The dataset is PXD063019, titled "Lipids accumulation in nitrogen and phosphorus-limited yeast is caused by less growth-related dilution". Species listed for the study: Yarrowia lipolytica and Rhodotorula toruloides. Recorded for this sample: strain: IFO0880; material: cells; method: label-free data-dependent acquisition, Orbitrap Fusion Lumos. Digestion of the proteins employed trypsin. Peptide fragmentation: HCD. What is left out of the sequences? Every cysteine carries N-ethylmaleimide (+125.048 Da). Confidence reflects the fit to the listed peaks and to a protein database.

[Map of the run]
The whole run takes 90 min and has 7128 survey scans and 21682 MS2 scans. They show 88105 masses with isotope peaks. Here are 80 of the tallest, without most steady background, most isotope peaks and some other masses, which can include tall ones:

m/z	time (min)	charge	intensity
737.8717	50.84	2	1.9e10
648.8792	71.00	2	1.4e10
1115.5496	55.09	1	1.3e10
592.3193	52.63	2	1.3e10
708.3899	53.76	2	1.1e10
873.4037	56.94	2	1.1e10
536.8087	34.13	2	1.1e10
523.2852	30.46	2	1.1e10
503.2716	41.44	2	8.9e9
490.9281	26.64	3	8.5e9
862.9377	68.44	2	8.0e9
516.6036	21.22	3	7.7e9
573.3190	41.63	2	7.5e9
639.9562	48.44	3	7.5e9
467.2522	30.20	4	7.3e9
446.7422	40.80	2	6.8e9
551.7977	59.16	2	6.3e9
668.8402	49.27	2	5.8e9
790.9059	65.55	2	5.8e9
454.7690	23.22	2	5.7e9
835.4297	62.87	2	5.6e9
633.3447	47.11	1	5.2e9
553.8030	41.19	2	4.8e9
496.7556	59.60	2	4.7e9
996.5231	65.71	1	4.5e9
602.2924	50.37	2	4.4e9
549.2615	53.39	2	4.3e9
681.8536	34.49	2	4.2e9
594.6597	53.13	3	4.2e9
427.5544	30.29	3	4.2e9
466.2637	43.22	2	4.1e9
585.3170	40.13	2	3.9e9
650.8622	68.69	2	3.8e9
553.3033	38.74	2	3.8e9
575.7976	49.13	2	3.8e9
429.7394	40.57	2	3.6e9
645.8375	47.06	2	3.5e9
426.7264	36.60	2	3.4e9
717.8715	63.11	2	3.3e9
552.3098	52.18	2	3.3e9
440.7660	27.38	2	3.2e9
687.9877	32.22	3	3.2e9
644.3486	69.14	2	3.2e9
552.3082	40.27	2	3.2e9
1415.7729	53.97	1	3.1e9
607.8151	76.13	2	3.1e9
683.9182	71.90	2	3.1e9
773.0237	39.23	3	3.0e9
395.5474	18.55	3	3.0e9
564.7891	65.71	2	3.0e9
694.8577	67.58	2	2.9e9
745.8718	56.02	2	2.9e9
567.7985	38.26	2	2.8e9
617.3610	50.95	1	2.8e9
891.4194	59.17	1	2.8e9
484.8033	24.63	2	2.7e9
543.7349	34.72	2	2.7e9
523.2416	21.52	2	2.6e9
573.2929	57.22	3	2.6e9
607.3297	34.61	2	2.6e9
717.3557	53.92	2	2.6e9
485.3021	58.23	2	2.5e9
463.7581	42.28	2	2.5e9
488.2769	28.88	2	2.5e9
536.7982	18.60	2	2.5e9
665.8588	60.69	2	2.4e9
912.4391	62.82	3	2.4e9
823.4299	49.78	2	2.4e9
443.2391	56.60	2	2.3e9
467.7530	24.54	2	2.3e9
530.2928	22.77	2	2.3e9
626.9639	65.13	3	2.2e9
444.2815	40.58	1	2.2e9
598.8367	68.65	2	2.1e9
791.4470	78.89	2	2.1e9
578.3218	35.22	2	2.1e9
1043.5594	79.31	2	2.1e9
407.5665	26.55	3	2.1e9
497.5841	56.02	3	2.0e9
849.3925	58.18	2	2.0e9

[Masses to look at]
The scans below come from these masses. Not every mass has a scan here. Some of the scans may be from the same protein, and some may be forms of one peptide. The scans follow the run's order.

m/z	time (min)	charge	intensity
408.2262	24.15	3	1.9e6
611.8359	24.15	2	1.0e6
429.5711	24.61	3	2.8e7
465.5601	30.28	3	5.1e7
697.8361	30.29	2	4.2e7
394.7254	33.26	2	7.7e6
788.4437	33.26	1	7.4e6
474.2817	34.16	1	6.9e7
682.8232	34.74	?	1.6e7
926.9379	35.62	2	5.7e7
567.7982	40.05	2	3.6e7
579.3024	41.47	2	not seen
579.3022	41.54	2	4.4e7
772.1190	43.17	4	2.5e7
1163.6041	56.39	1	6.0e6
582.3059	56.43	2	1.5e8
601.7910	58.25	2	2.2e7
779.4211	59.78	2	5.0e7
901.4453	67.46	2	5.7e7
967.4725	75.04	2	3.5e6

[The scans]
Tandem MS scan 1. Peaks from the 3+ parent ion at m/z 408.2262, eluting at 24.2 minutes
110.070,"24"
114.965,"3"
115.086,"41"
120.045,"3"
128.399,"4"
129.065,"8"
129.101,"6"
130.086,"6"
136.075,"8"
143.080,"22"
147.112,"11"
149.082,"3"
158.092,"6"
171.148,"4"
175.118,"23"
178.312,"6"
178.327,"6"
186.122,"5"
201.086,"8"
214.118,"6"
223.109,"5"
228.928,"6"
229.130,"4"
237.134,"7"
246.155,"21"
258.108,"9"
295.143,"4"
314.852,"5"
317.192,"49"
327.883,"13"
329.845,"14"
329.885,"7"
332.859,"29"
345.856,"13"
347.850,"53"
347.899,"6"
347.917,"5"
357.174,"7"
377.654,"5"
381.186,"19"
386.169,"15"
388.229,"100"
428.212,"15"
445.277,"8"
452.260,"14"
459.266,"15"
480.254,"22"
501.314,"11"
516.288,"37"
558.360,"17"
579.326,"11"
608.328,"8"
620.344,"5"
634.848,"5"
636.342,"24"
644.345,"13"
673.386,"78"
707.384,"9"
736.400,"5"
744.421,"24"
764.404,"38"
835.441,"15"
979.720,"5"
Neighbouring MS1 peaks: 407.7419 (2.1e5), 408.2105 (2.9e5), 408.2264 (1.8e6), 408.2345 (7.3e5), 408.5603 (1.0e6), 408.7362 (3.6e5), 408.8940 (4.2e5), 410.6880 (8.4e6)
Ion assignments: {"imm(H)": 110.070, "int(AA-CO)": 115.086, "int(GA)": 129.065, "int(AA)": 143.080, "y(1)-NH3": 158.092, "y(1)": 175.118, "int(AAA)": 214.118, "y(2)-NH3": 229.130, "int(VH)": 237.134, "y(2)": 246.155, "y(3)": 317.192, "b(4)": 381.186, "y(4)": 388.229, "a(5)": 452.260, "y(5)": 459.266, "b(5)": 480.254, "y(6)": 516.288, "b(6)": 579.326, "b(7)": 636.342, "y(8)": 644.345, "b(8)": 707.384, "b(9)": 764.404, "b(10)": 835.441}
Call: SGVHVVGAGAAAAR
Assignment confidence: very high
Protein: Pre-mRNA-processing protein 45 (FGENESH: predicted gene_11.18, A0A0K3CR27)

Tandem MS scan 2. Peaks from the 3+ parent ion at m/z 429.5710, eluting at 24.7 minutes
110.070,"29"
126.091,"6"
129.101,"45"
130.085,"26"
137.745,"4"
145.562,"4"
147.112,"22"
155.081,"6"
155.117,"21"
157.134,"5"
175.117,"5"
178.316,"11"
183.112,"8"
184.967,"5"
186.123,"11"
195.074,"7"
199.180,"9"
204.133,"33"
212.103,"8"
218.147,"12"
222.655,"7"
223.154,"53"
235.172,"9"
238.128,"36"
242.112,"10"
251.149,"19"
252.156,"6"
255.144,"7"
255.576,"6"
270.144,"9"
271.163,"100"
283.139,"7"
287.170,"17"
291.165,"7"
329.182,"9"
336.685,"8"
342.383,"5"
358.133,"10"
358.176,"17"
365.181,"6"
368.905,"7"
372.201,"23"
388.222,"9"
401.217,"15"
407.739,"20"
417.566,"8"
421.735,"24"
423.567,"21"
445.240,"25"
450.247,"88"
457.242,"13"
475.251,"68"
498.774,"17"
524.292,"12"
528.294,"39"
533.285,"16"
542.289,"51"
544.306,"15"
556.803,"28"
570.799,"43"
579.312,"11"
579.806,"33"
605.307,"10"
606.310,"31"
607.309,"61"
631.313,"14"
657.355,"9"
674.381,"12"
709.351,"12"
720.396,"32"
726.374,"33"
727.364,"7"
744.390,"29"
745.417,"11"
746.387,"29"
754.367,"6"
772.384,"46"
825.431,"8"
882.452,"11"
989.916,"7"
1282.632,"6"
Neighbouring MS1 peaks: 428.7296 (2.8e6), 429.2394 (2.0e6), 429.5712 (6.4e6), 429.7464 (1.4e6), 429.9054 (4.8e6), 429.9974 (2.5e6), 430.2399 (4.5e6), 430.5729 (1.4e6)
Ion assignments: {"y(1)-H2O": 129.101, "y(1)-NH3": 130.085, "y(1)": 147.112, "int(GP)": 155.081, "y(2)-H2O": 186.123, "y(2)": 204.133, "int(GPS)": 242.112, "b(4)++": 271.163, "y(3)": 291.165, "b(5)++": 336.685, "y(8)-NH3++": 365.181, "b(6)++": 372.201, "y(4)": 388.222, "b(7)++": 421.735, "parent-H2O+++": 423.567, "y(5)": 445.240, "b(8)++": 450.247, "b(9)++": 498.774, "b(4)-NH3": 524.292, "b(10)-H2O++": 533.285, "b(10)++": 542.289, "y(6)": 544.306, "y(11)-H2O++": 556.803, "b(11)++": 570.799, "b(6)-NH3": 726.374, "y(8)": 746.387, "b(7)-NH3": 825.431, "b(8)-NH3": 882.452}
Call: RRLDMAVGPSGK
Assignment confidence: very high
Protein: ATP-dependent RNA helicase (FGENESH: predicted gene_5.589, A0A0K3CE24)

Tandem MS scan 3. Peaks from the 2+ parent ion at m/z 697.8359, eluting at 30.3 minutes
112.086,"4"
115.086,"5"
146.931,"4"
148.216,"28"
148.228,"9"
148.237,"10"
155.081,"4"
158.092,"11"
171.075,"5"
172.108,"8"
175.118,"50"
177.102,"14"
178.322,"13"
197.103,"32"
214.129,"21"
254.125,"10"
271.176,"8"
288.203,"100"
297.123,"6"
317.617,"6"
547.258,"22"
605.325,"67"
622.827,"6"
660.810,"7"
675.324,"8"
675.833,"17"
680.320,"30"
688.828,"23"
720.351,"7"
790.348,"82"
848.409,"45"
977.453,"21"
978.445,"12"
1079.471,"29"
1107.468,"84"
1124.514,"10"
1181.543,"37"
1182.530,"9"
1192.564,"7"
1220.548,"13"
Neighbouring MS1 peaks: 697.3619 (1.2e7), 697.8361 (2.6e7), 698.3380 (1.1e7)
Ion assignments: {"imm(R-NH3)": 112.086, "y(1)-NH3": 158.092, "y(1)": 175.118, "b(2)-NH3": 197.103, "b(2)": 214.129, "b(3)-NH3": 254.125, "y(2)-NH3": 271.176, "y(2)": 288.203, "b(5)": 547.258, "y(5)": 605.325, "y(12)-NH3++": 660.810, "b(7)": 675.324, "parent-H2O++": 688.828, "y(6)": 720.351, "b(8)": 790.348, "y(8)": 848.409, "y(9)": 977.453, "a(11)": 1079.471, "b(11)": 1107.468, "y(10)": 1124.514, "y(11)": 1181.543, "a(12)": 1192.564, "b(12)": 1220.548}
Call: GRGFEGADTSEIR
Assignment confidence: very high
Protein: Pre-mRNA-processing protein 45 (FGENESH: predicted gene_11.18, A0A0K3CR27)

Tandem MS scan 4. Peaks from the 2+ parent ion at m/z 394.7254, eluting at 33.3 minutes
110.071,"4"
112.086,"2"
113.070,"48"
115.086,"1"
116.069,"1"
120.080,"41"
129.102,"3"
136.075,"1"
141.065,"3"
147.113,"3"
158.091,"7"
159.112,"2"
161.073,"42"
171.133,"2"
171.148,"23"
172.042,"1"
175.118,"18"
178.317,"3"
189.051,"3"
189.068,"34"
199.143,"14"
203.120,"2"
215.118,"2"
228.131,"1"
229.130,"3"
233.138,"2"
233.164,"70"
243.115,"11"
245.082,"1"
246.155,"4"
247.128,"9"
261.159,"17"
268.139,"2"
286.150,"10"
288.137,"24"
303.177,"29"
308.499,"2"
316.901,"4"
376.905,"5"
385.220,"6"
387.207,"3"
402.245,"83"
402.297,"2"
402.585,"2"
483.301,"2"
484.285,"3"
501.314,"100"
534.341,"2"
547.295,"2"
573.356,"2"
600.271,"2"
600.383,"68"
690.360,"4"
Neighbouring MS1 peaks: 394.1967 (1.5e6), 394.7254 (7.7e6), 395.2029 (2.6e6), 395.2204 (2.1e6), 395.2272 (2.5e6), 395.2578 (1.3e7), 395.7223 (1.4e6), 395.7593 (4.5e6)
Ion assignments: {"imm(R-NH3)": 112.086, "y(1)-NH3": 158.091, "a(2)": 161.073, "int(VV-CO)": 171.148, "y(1)": 175.118, "b(2)": 189.068, "int(VV)": 199.143, "y(2)-NH3": 229.130, "y(2)": 246.155, "y(3)-NH3": 286.150, "b(3)": 288.137, "y(3)": 303.177, "y(4)-NH3": 385.220, "b(4)": 387.207, "y(4)": 402.245, "y(5)-NH3": 484.285, "y(5)": 501.314, "y(6)": 600.383}
Call: GMVVVGAR
Assignment confidence: very high
Protein: ATP-dependent RNA helicase (FGENESH: predicted gene_5.589, A0A0K3CE24)

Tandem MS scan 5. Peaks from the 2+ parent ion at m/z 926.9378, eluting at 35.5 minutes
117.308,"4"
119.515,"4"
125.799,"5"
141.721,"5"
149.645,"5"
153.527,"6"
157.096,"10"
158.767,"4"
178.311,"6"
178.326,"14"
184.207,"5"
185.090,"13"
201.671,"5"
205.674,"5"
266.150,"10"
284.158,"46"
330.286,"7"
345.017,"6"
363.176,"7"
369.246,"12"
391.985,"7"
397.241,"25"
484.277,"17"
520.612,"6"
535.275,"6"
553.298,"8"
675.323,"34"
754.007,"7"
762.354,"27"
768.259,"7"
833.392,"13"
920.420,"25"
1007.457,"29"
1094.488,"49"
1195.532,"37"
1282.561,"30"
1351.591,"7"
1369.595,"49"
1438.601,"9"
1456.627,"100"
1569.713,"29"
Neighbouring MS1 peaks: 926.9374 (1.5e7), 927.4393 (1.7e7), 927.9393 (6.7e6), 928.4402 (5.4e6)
Ion assignments: {"a(2)": 157.096, "b(2)": 185.090, "b(3)-H2O": 266.150, "b(3)": 284.158, "y(3)": 363.176, "a(4)": 369.246, "b(4)": 397.241, "b(5)": 484.277, "b(6)-H2O": 553.298, "y(7)": 675.323, "y(8)": 762.354, "y(9)": 833.392, "y(10)": 920.420, "y(11)": 1007.457, "y(12)": 1094.488, "y(13)": 1195.532, "y(14)": 1282.561, "y(15)-H2O": 1351.591, "y(15)": 1369.595, "y(16)-H2O": 1438.601, "y(16)": 1456.627, "y(17)": 1569.713}
Call: SPVLSSSTSSSASPSGAGMR
Assignment confidence: very high
Protein: Transport protein Avl9-domain containing protein (FGENESH: predicted gene_6.254, A0A0K3CJU6)

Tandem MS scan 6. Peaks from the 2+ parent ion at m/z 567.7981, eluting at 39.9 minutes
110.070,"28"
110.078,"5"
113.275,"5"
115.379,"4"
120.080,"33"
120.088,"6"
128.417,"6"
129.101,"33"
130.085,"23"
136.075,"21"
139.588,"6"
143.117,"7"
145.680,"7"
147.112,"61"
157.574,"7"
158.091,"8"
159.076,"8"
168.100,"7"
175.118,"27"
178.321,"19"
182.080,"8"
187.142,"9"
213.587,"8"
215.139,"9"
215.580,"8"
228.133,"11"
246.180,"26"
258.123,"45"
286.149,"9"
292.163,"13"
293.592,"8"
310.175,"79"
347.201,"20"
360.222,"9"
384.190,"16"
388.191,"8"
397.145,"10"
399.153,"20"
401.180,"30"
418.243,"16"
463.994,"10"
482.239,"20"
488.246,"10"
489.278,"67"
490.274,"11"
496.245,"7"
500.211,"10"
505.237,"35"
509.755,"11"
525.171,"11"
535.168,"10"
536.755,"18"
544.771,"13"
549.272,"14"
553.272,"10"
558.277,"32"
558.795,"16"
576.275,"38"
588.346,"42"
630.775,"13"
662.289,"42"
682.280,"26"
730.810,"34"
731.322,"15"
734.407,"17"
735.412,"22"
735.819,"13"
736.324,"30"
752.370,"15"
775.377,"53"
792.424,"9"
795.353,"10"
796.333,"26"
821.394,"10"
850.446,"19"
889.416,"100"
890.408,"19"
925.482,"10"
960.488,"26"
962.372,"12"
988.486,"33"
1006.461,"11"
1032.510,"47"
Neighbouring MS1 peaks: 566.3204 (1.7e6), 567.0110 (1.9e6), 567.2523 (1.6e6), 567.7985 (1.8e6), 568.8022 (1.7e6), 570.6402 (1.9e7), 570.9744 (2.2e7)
Ion assignments: {"imm(F)": 120.080, "y(1)-H2O": 129.101, "y(1)-NH3": 130.085, "y(1)": 147.112, "y(2)": 246.180, "b(2)": 286.149, "y(3)": 360.222, "b(7)++": 388.191, "b(3)": 401.180, "parent-H2O++": 558.795, "b(6)": 662.289, "y(7)": 734.407, "b(7)": 775.377, "b(8)": 889.416, "y(9)-H2O": 960.488, "b(9)": 988.486}
Call: REDGGFLNVK
Assignment confidence: very high
Protein: Eukaryotic translation initiation factor 2 subunit alpha (Rt10032_c07g3332, A0A511KHB3)

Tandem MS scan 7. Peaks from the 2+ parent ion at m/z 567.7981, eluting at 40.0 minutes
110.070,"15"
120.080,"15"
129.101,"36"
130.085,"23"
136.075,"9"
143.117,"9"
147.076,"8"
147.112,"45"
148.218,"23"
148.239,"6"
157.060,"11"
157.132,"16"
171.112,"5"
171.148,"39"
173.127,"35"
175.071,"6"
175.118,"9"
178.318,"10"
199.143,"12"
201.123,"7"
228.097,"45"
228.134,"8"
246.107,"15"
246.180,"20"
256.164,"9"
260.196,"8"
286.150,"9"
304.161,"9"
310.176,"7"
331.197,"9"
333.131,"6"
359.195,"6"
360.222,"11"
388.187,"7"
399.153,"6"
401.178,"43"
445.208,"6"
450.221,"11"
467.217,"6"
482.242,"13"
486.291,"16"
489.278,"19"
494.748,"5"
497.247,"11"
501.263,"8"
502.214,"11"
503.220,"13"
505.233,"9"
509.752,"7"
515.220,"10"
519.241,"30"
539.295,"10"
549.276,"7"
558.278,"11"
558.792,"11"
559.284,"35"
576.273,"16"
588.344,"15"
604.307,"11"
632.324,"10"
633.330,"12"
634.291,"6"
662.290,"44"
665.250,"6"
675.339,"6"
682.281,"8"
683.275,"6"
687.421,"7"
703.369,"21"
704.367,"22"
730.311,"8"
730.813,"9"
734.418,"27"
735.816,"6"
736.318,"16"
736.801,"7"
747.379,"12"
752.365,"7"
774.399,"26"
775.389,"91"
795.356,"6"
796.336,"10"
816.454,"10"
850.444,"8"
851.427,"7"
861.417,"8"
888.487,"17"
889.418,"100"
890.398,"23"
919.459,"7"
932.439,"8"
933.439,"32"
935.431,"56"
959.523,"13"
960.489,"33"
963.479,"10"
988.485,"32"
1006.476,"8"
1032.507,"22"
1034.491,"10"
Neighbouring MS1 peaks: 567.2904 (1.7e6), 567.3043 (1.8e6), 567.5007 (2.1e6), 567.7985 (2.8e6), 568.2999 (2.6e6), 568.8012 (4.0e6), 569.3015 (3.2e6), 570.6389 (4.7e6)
Same precursor as scan 6 and at about the same time. Shared peaks include scan 6's b(6), b(7)++, b(8), b(9), y(1), y(2), y(3) and y(7).
Ion assignments: {"imm(F)": 120.080, "y(1)-H2O": 129.101, "y(1)-NH3": 130.085, "y(1)": 147.112, "y(2)": 246.180, "b(2)": 286.150, "y(7)-NH3++": 359.195, "y(3)": 360.222, "b(7)++": 388.187, "b(3)": 401.178, "b(8)++": 445.208, "b(9)++": 494.748, "b(5)": 515.220, "parent-H2O++": 558.792, "parent-NH3++": 559.284, "a(6)": 634.291, "b(6)": 662.290, "y(7)": 734.418, "a(8)": 861.417, "b(8)": 889.418, "y(9)-H2O": 960.489, "b(9)": 988.485}
Call: REDGGFLNVK
Assignment confidence: very high
Protein: Eukaryotic translation initiation factor 2 subunit alpha (Rt10032_c07g3332, A0A511KHB3)

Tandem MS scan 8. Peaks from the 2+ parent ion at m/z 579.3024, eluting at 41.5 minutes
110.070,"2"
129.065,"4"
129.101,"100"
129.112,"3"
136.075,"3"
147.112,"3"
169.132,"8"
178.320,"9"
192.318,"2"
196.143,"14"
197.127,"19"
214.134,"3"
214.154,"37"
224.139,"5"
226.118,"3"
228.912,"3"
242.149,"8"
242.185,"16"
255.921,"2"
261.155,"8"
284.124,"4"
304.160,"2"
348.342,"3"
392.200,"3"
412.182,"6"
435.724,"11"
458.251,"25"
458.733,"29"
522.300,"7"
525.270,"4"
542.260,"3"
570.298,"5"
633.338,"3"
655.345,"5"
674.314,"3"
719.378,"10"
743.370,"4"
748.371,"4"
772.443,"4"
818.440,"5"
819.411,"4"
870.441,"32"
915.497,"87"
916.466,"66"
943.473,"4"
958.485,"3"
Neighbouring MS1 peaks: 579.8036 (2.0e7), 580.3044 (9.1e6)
Ion assignments: {"y(1)-H2O": 129.101, "y(1)": 147.112, "a(2)": 214.154, "b(2)-H2O": 224.139, "b(2)": 242.149, "y(2)": 261.155, "int(PAD)": 284.124, "y(3)": 392.200, "int(PADQ)": 412.182, "y(8)++": 458.733, "b(5)": 525.270, "parent-H2O++": 570.298, "y(5)": 633.338, "y(6)": 748.371, "y(7)": 819.411, "y(8)": 916.466}
Call: QIPADQLMNK
Assignment confidence: very high
Protein: Transport protein Avl9-domain containing protein (FGENESH: predicted gene_6.254, A0A0K3CJU6)

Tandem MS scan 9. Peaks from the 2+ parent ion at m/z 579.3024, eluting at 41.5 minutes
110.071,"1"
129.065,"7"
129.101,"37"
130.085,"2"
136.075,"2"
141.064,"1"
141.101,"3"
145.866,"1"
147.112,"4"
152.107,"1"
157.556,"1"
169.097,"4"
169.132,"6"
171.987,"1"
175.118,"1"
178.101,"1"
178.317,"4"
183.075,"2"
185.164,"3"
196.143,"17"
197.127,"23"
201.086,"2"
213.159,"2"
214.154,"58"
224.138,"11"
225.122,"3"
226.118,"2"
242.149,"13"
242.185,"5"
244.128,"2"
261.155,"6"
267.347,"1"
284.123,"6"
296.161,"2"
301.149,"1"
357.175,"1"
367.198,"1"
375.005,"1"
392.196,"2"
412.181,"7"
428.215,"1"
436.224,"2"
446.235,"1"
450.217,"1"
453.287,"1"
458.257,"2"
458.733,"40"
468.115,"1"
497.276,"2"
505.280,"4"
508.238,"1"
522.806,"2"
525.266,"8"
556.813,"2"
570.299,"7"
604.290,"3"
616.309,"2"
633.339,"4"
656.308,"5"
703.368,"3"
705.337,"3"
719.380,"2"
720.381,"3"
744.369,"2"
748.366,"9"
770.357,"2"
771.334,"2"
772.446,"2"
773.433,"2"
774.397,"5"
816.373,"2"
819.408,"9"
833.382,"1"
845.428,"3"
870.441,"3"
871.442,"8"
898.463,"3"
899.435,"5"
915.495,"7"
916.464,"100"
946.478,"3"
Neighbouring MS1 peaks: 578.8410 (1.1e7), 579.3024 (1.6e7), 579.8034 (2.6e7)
The same precursor as scan 8 and at about the same time. Shared peaks include that scan's y(1), y(2), y(3), y(5), y(6), y(7), y(8) and y(8)++.
Ion assignments: {"y(1)-H2O": 129.101, "y(1)-NH3": 130.085, "int(PA-CO)": 141.101, "y(1)": 147.112, "int(PA)": 169.097, "a(2)": 214.154, "b(2)-H2O": 224.138, "b(2)-NH3": 225.122, "b(2)": 242.149, "y(2)-NH3": 244.128, "y(2)": 261.155, "int(PAD)": 284.123, "int(DQL)": 357.175, "y(3)": 392.196, "int(PADQ)": 412.181, "int(ADQL)": 428.215, "y(8)-NH3++": 450.217, "y(8)++": 458.733, "y(4)": 505.280, "b(5)-NH3": 508.238, "b(5)": 525.266, "parent-H2O++": 570.299, "y(5)-NH3": 616.309, "y(5)": 633.339, "int(PADQLM)": 656.308, "y(6)": 748.366, "y(7)": 819.408, "y(8)-NH3": 899.435, "y(8)": 916.464}
Call: QIPADQLMNK
Assignment confidence: very high
Protein: Transport protein Avl9-domain containing protein (FGENESH: predicted gene_6.254, A0A0K3CJU6)

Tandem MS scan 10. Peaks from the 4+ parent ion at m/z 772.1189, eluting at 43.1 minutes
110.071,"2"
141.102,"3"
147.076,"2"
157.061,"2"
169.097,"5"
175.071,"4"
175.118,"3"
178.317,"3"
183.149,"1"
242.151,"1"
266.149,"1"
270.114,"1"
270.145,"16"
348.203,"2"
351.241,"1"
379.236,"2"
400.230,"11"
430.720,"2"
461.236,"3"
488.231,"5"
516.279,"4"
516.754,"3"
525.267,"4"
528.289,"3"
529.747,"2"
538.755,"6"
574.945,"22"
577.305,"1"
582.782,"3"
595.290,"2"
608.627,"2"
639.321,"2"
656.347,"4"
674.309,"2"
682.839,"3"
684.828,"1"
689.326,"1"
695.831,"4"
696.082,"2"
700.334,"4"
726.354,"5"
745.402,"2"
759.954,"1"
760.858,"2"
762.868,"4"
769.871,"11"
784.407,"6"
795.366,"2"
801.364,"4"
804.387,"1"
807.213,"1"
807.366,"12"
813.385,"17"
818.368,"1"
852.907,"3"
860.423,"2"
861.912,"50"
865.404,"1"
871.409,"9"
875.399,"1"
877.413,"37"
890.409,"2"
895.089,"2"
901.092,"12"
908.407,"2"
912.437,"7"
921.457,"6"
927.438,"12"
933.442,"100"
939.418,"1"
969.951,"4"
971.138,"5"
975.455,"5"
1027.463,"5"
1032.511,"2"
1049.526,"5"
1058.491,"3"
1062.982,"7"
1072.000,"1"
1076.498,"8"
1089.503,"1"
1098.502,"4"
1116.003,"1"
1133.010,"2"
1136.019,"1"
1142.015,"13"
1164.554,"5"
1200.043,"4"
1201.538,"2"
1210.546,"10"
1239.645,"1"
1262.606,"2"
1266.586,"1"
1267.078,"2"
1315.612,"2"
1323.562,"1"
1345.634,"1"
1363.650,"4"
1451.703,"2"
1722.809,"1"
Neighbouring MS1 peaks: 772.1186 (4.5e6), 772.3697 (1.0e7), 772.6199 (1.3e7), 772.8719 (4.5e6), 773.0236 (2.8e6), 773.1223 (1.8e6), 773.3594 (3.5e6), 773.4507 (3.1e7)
Ion assignments: {"imm(H)": 110.071, "int(PA-CO)": 141.102, "a(2)": 147.076, "b(2)-H2O": 157.061, "int(PA)": 169.097, "b(2)": 175.071, "y(1)": 175.118, "int(PAP)": 266.149, "b(3)-H2O": 270.145, "int(PLH)": 348.203, "int(LPAP)": 379.236, "y(3)": 400.230, "y(7)++": 461.236, "y(8)-NH3++": 516.754, "y(8)++": 525.267, "y(4)": 528.289, "y(15)+++": 574.945, "y(9)++": 582.782, "y(16)+++": 608.627, "y(10)++": 639.321, "y(5)": 656.347, "y(11)++": 682.839, "y(26)++++": 700.334, "y(12)++": 726.354, "y(13)-H2O++": 760.858, "y(13)++": 769.871, "y(6)": 784.407, "y(14)-H2O++": 804.387, "y(22)+++": 807.366, "y(14)++": 813.385, "y(15)-H2O++": 852.907, "y(15)++": 861.912, "y(24)+++": 877.413, "y(25)+++": 901.092, "y(16)++": 912.437, "y(26)+++": 933.442, "y(17)++": 969.951, "y(18)++": 1027.463, "y(8)": 1049.526, "y(19)++": 1062.982, "y(20)-H2O++": 1089.503, "y(20)++": 1098.502, "y(21)-H2O++": 1133.010, "y(21)++": 1142.015, "y(9)": 1164.554, "y(22)-H2O++": 1201.538, "y(22)++": 1210.546, "b(13)": 1262.606, "y(23)++": 1267.078, "y(24)++": 1315.612, "b(14)-H2O": 1345.634, "b(14)": 1363.650, "y(12)": 1451.703, "y(15)": 1722.809}
Call: SSLPAPLHSAADDTPSSSSLDQHQQQPQR
Assignment confidence: very high
Protein: Pre-mRNA-processing protein 45 (FGENESH: predicted gene_11.18, A0A0K3CR27)

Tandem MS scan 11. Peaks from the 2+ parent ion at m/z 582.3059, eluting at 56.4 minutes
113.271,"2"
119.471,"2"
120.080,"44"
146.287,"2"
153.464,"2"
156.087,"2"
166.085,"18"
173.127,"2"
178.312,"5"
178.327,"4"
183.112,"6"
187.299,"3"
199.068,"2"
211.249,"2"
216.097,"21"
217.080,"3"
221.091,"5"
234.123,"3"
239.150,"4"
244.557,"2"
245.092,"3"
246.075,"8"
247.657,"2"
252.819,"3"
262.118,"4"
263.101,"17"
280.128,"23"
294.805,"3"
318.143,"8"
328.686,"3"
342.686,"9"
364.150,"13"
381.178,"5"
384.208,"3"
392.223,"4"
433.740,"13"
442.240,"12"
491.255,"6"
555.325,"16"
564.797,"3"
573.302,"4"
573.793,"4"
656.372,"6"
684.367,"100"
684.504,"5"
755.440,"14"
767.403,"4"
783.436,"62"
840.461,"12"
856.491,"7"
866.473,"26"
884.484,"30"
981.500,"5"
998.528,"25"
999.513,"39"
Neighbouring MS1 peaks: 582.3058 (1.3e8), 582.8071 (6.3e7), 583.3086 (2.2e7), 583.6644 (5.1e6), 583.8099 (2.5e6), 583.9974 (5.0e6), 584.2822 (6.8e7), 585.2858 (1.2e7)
Ion assignments: {"imm(F)": 120.080, "y(1)": 166.085, "int(TN)": 216.097, "b(2)-NH3": 239.150, "y(2)-H2O": 262.118, "y(2)-NH3": 263.101, "y(2)": 280.128, "b(6)++": 342.686, "y(3)-NH3": 364.150, "y(3)": 381.178, "b(7)++": 392.223, "b(8)-H2O++": 433.740, "b(4)": 442.240, "b(9)-NH3++": 491.255, "b(5)": 555.325, "parent-H2O++": 573.302, "parent-NH3++": 573.793, "a(6)": 656.372, "b(6)": 684.367, "a(7)": 755.440, "b(7)": 783.436, "a(8)": 856.491, "b(8)-H2O": 866.473, "b(8)": 884.484, "b(9)-NH3": 981.500, "b(9)": 998.528}
Call: VRADIEVTNF
Assignment confidence: very high
Protein: Eukaryotic translation initiation factor 2 subunit alpha (Rt10032_c07g3332, A0A511KHB3)

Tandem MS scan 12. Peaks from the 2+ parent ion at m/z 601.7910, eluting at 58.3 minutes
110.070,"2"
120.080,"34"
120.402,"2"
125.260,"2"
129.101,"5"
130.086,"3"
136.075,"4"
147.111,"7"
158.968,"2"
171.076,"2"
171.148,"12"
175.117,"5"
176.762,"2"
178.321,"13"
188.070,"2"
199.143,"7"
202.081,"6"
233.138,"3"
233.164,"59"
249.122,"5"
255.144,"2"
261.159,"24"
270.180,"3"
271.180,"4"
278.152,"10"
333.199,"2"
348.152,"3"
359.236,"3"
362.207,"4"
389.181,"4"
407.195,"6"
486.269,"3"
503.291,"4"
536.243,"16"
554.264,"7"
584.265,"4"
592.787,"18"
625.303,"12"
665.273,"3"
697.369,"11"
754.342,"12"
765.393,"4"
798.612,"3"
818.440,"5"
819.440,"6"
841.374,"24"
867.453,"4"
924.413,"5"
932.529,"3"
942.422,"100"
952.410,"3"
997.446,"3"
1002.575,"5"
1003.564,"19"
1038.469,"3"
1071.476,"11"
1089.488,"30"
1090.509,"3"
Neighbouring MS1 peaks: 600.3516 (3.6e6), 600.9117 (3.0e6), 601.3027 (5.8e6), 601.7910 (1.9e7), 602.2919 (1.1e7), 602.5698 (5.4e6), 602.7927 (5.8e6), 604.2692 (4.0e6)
Ion assignments: {"imm(F)": 120.080, "y(1)-H2O": 129.101, "y(1)-NH3": 130.086, "y(1)": 147.111, "a(2)": 233.164, "int(FT)": 249.122, "b(2)": 261.159, "y(2)": 278.152, "int(EAF)": 348.152, "b(3)": 362.207, "y(3)-H2O": 389.181, "y(3)": 407.195, "y(4)": 554.264, "parent-H2O++": 592.787, "y(5)": 625.303, "y(6)": 754.342, "y(7)": 841.374, "y(8)-H2O": 924.413, "y(8)": 942.422, "b(9)-H2O": 1038.469, "y(9)-H2O": 1071.476, "y(9)": 1089.488}
Call: IFTSEAFEMK
Assignment confidence: very high
Protein: RHTO0S09e07338g1_1 (RHTO0S_09e07338g, A0A061B596)

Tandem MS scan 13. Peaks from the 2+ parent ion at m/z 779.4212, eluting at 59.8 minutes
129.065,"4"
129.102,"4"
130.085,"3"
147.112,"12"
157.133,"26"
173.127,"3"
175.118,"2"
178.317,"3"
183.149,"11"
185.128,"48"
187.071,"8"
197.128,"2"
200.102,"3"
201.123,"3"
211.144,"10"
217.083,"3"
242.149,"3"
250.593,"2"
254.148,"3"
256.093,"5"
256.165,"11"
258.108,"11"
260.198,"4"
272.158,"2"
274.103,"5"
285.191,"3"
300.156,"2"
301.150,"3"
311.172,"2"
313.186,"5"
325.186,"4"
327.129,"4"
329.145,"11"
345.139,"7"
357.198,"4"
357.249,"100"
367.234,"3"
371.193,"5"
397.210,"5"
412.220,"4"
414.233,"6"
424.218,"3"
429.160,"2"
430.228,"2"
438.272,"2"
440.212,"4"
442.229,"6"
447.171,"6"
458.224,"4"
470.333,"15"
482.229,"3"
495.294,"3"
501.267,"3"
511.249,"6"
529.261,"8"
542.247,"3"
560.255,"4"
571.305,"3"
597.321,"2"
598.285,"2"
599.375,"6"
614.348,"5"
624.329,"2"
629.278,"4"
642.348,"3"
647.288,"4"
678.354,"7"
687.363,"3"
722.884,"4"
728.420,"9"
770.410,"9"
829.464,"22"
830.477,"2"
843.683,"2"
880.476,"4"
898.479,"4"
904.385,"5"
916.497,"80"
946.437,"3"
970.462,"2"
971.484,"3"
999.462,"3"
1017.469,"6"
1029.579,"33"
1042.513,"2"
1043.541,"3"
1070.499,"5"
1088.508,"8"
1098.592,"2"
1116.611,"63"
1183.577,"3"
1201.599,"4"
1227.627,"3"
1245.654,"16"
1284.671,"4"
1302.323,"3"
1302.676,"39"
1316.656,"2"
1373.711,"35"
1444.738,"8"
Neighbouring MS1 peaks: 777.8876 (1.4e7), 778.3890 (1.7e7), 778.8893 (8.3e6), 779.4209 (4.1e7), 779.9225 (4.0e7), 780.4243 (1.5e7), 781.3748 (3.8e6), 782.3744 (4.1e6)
Ion assignments: {"int(AG)": 129.065, "y(1)-H2O": 129.102, "y(1)-NH3": 130.085, "y(1)": 147.112, "a(2)": 157.133, "int(SL-CO)": 173.127, "int(IP-CO)": 183.149, "b(2)": 185.128, "int(GE)": 187.071, "int(AAG)": 200.102, "int(SL)": 201.123, "int(IP)": 211.144, "int(ES)": 217.083, "int(GES-H2O)": 256.093, "b(3)": 256.165, "int(AGE)": 258.108, "y(2)": 260.198, "int(GES)": 274.103, "a(4)": 285.191, "b(4)": 313.186, "int(AAGE)": 329.145, "int(AGES)": 345.139, "y(3)": 357.249, "a(5)": 414.233, "b(5)-H2O": 424.218, "b(5)": 442.229, "int(STEE)": 447.171, "y(4)": 470.333, "a(6)": 501.267, "b(6)-H2O": 511.249, "b(6)": 529.261, "y(5)": 599.375, "a(7)": 614.348, "b(7)-H2O": 624.329, "b(7)": 642.348, "y(13)-H2O++": 678.354, "y(13)++": 687.363, "y(14)++": 722.884, "y(6)": 728.420, "parent-H2O++": 770.410, "y(7)": 829.464, "y(8)-H2O": 898.479, "y(8)": 916.497, "y(9)": 1029.579, "b(11)-H2O": 1070.499, "b(11)": 1088.508, "y(10)-H2O": 1098.592, "y(10)": 1116.611, "b(12)-H2O": 1183.577, "b(12)": 1201.599, "y(11)": 1245.654, "y(12)-H2O": 1284.671, "y(12)": 1302.676, "y(13)": 1373.711, "y(14)": 1444.738}
Call: LAAGESLSTEEIPIK
Assignment confidence: very high
Protein: Eukaryotic translation initiation factor 2 subunit alpha (Rt10032_c07g3332, A0A511KHB3)

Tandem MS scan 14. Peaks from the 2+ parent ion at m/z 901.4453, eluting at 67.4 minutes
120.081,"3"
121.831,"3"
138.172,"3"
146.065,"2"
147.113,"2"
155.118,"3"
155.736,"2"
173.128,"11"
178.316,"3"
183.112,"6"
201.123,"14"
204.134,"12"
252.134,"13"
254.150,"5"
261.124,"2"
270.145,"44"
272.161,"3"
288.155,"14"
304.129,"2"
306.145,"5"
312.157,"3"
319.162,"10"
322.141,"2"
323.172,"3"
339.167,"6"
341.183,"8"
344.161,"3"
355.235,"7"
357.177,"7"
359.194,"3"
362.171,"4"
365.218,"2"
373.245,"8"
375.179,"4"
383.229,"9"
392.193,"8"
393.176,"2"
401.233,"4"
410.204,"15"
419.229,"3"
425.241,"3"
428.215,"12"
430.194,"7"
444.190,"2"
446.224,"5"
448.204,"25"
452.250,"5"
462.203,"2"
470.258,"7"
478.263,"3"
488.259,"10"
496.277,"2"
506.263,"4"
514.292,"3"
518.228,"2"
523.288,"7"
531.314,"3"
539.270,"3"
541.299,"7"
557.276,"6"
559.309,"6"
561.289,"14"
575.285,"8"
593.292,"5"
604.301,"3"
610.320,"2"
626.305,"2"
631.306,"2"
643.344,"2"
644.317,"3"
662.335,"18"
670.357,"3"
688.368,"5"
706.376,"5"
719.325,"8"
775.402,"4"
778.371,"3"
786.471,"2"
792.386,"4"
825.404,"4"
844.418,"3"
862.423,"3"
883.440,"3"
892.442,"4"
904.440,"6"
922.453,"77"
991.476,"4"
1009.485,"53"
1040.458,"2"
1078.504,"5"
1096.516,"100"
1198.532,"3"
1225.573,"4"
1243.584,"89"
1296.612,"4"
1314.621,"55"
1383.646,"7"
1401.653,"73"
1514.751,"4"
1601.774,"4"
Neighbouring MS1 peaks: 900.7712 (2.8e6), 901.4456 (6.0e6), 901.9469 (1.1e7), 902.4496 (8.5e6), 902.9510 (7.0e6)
Ion assignments: {"imm(F)": 120.081, "y(1)": 147.113, "a(2)": 173.128, "b(2)-H2O": 183.112, "b(2)": 201.123, "y(2)": 204.134, "int(LSA-H2O)": 254.150, "int(PY)": 261.124, "b(3)-H2O": 270.145, "int(LSA)": 272.161, "b(3)": 288.155, "int(FSS-H2O)": 304.129, "int(SAF)": 306.145, "y(3)": 319.162, "int(FSS)": 322.141, "int(PYT-H2O)": 344.161, "int(SLSA)": 359.194, "int(PYT)": 362.171, "b(4)-H2O": 383.229, "int(SAFS)": 393.176, "int(LSAF)": 419.229, "y(4)-H2O": 430.194, "y(4)": 448.204, "b(5)-H2O": 470.258, "a(6)": 531.314, "b(6)-H2O": 541.299, "b(6)": 559.309, "y(5)": 561.289, "int(PYTIE)": 604.301, "y(6)": 662.335, "b(7)-H2O": 688.368, "b(7)": 706.376, "int(PYTIED)": 719.325, "b(8)-H2O": 775.402, "y(15)-H2O++": 792.386, "y(7)": 825.404, "b(9)-H2O": 862.423, "parent-H2O++": 892.442, "y(8)-H2O": 904.440, "y(8)": 922.453, "y(9)-H2O": 991.476, "y(9)": 1009.485, "y(10)-H2O": 1078.504, "y(10)": 1096.516, "y(11)-H2O": 1225.573, "y(11)": 1243.584, "y(12)-H2O": 1296.612, "y(12)": 1314.621, "y(13)-H2O": 1383.646, "y(13)": 1401.653, "y(14)": 1514.751, "y(15)": 1601.774}
Call: LSSLSAFSSPYTIEDGK
Assignment confidence: very high
Protein: ATP-dependent RNA helicase (FGENESH: predicted gene_5.589, A0A0K3CE24)

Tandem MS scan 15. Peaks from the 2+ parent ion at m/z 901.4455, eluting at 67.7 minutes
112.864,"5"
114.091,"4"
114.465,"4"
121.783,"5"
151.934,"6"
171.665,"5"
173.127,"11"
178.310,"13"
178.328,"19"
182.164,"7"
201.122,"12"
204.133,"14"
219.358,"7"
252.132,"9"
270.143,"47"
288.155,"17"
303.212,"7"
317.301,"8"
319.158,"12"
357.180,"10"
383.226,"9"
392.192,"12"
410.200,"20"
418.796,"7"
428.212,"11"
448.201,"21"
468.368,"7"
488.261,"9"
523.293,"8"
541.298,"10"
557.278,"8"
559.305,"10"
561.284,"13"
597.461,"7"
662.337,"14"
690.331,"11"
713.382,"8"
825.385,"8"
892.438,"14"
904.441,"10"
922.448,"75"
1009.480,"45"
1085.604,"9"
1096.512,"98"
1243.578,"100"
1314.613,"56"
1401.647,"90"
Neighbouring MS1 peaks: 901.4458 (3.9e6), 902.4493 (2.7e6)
The same precursor as scan 14 and at about the same time. Recurring here: scan 14's y(5), y(6), y(8), y(9), y(10), y(11), y(12) and y(13).
Ion assignments: {"a(2)": 173.127, "b(2)": 201.122, "y(2)": 204.133, "b(3)-H2O": 270.143, "b(3)": 288.155, "y(3)": 319.158, "b(4)-H2O": 383.226, "y(4)": 448.201, "b(6)-H2O": 541.298, "b(6)": 559.305, "y(5)": 561.284, "y(6)": 662.337, "parent-H2O++": 892.438, "y(8)-H2O": 904.441, "y(8)": 922.448, "y(9)": 1009.480, "y(10)": 1096.512, "y(11)": 1243.578, "y(12)": 1314.613, "y(13)": 1401.647}
Call: LSSLSAFSSPYTIEDGK
Assignment confidence: very high
Protein: ATP-dependent RNA helicase (FGENESH: predicted gene_5.589, A0A0K3CE24)

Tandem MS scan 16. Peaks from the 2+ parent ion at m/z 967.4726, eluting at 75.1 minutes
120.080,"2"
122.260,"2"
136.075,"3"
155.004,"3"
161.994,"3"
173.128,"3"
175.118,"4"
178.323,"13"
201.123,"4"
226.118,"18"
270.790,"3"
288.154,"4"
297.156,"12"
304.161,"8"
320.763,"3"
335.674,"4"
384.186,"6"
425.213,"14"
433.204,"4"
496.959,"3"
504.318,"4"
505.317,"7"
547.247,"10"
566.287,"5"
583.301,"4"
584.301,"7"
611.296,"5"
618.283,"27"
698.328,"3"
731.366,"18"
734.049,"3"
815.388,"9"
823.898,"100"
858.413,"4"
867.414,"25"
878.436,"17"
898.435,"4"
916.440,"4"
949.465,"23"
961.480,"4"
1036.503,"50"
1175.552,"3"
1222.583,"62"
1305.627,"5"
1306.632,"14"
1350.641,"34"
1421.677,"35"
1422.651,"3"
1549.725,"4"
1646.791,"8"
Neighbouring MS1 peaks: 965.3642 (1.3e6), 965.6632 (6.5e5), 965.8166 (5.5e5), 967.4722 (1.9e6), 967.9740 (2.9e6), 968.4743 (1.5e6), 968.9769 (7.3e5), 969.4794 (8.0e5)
Ion assignments: {"imm(F)": 120.080, "a(2)": 173.128, "y(1)": 175.118, "b(2)": 201.123, "int(PQ)": 226.118, "b(3)": 288.154, "int(PQA)": 297.156, "y(2)": 304.161, "int(SPQA)": 384.186, "int(PQAQ)": 425.213, "y(3)": 433.204, "y(4)": 547.247, "b(6)-H2O": 566.287, "b(6)": 584.301, "int(PQAQW)": 611.296, "y(5)": 618.283, "int(PQAQWS)": 698.328, "y(6)": 731.366, "y(14)-NH3++": 815.388, "y(14)++": 823.898, "y(15)-H2O++": 858.413, "y(15)++": 867.414, "y(7)": 878.436, "b(8)": 898.435, "y(8)": 949.465, "y(9)": 1036.503, "y(10)": 1222.583, "y(11)": 1350.641, "y(12)": 1421.677, "y(13)": 1549.725, "y(14)": 1646.791}
Call: SLSPQAQWSAFIANEER
Assignment confidence: very high
Protein: BY PROTMAP: gi|472586588|gb|EMS24107.1| Zn(2)-C6 fungal-type transcription factor [Rhodosporidium toruloides NP11] (FGENESH: predicted gene_2.90, A0A0K3C970)

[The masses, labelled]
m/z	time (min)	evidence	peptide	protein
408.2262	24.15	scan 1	SGVHVVGAGAAAAR	Pre-mRNA-processing protein 45 (A0A0K3CR27)
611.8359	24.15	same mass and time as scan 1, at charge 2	SGVHVVGAGAAAAR	Pre-mRNA-processing protein 45 (A0A0K3CR27)
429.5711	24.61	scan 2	RRLDMAVGPSGK	ATP-dependent RNA helicase (A0A0K3CE24)
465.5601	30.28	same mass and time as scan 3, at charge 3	GRGFEGADTSEIR	Pre-mRNA-processing protein 45 (A0A0K3CR27)
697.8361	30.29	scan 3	GRGFEGADTSEIR	Pre-mRNA-processing protein 45 (A0A0K3CR27)
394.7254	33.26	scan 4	GMVVVGAR	ATP-dependent RNA helicase (A0A0K3CE24)
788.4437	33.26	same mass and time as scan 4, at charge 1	GMVVVGAR	ATP-dependent RNA helicase (A0A0K3CE24)
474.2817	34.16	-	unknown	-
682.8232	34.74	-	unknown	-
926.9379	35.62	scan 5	SPVLSSSTSSSASPSGAGMR	Transport protein Avl9-domain containing protein (A0A0K3CJU6)
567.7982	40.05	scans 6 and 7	REDGGFLNVK	Eukaryotic translation initiation factor 2 subunit alpha (A0A511KHB3)
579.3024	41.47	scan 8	QIPADQLMNK	Transport protein Avl9-domain containing protein (A0A0K3CJU6)
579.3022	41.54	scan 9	QIPADQLMNK	Transport protein Avl9-domain containing protein (A0A0K3CJU6)
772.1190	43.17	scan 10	SSLPAPLHSAADDTPSSSSLDQHQQQPQR	Pre-mRNA-processing protein 45 (A0A0K3CR27)
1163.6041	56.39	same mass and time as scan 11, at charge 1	VRADIEVTNF	Eukaryotic translation initiation factor 2 subunit alpha (A0A511KHB3)
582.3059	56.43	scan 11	VRADIEVTNF	Eukaryotic translation initiation factor 2 subunit alpha (A0A511KHB3)
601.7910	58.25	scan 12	IFTSEAFEMK	RHTO0S09e07338g1_1 (A0A061B596)
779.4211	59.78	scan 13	LAAGESLSTEEIPIK	Eukaryotic translation initiation factor 2 subunit alpha (A0A511KHB3)
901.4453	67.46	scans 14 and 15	LSSLSAFSSPYTIEDGK	ATP-dependent RNA helicase (A0A0K3CE24)
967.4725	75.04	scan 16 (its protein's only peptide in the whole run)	SLSPQAQWSAFIANEER	BY PROTMAP: gi|472586588|gb|EMS24107.1| Zn(2)-C6 fungal-type transcription factor [Rhodosporidium toruloides NP11] (A0A0K3C970) (rests on one peptide)

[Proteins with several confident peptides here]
- Scans 1, 3 and 10: 3 peptides of Pre-mRNA-processing protein 45 (FGENESH: predicted gene_11.18, A0A0K3CR27). These scans cover residues 6-34, 339-352 and 547-559 of its 610 residues.
- Scans 2, 4, 14 and 15: 3 peptides of ATP-dependent RNA helicase (FGENESH: predicted gene_5.589, A0A0K3CE24). These scans cover residues 105-116, 490-497 and 667-683 of its 942 residues.
- Scans 5, 8 and 9: 2 peptides of Transport protein Avl9-domain containing protein (FGENESH: predicted gene_6.254, A0A0K3CJU6). These scans cover residues 129-148 and 236-245 of its 1002 residues.
- Scans 6, 7, 11 and 13: 3 peptides of Eukaryotic translation initiation factor 2 subunit alpha (Rt10032_c07g3332, A0A511KHB3). These scans cover residues 179-188, 200-214 and 252-261 of its 298 residues.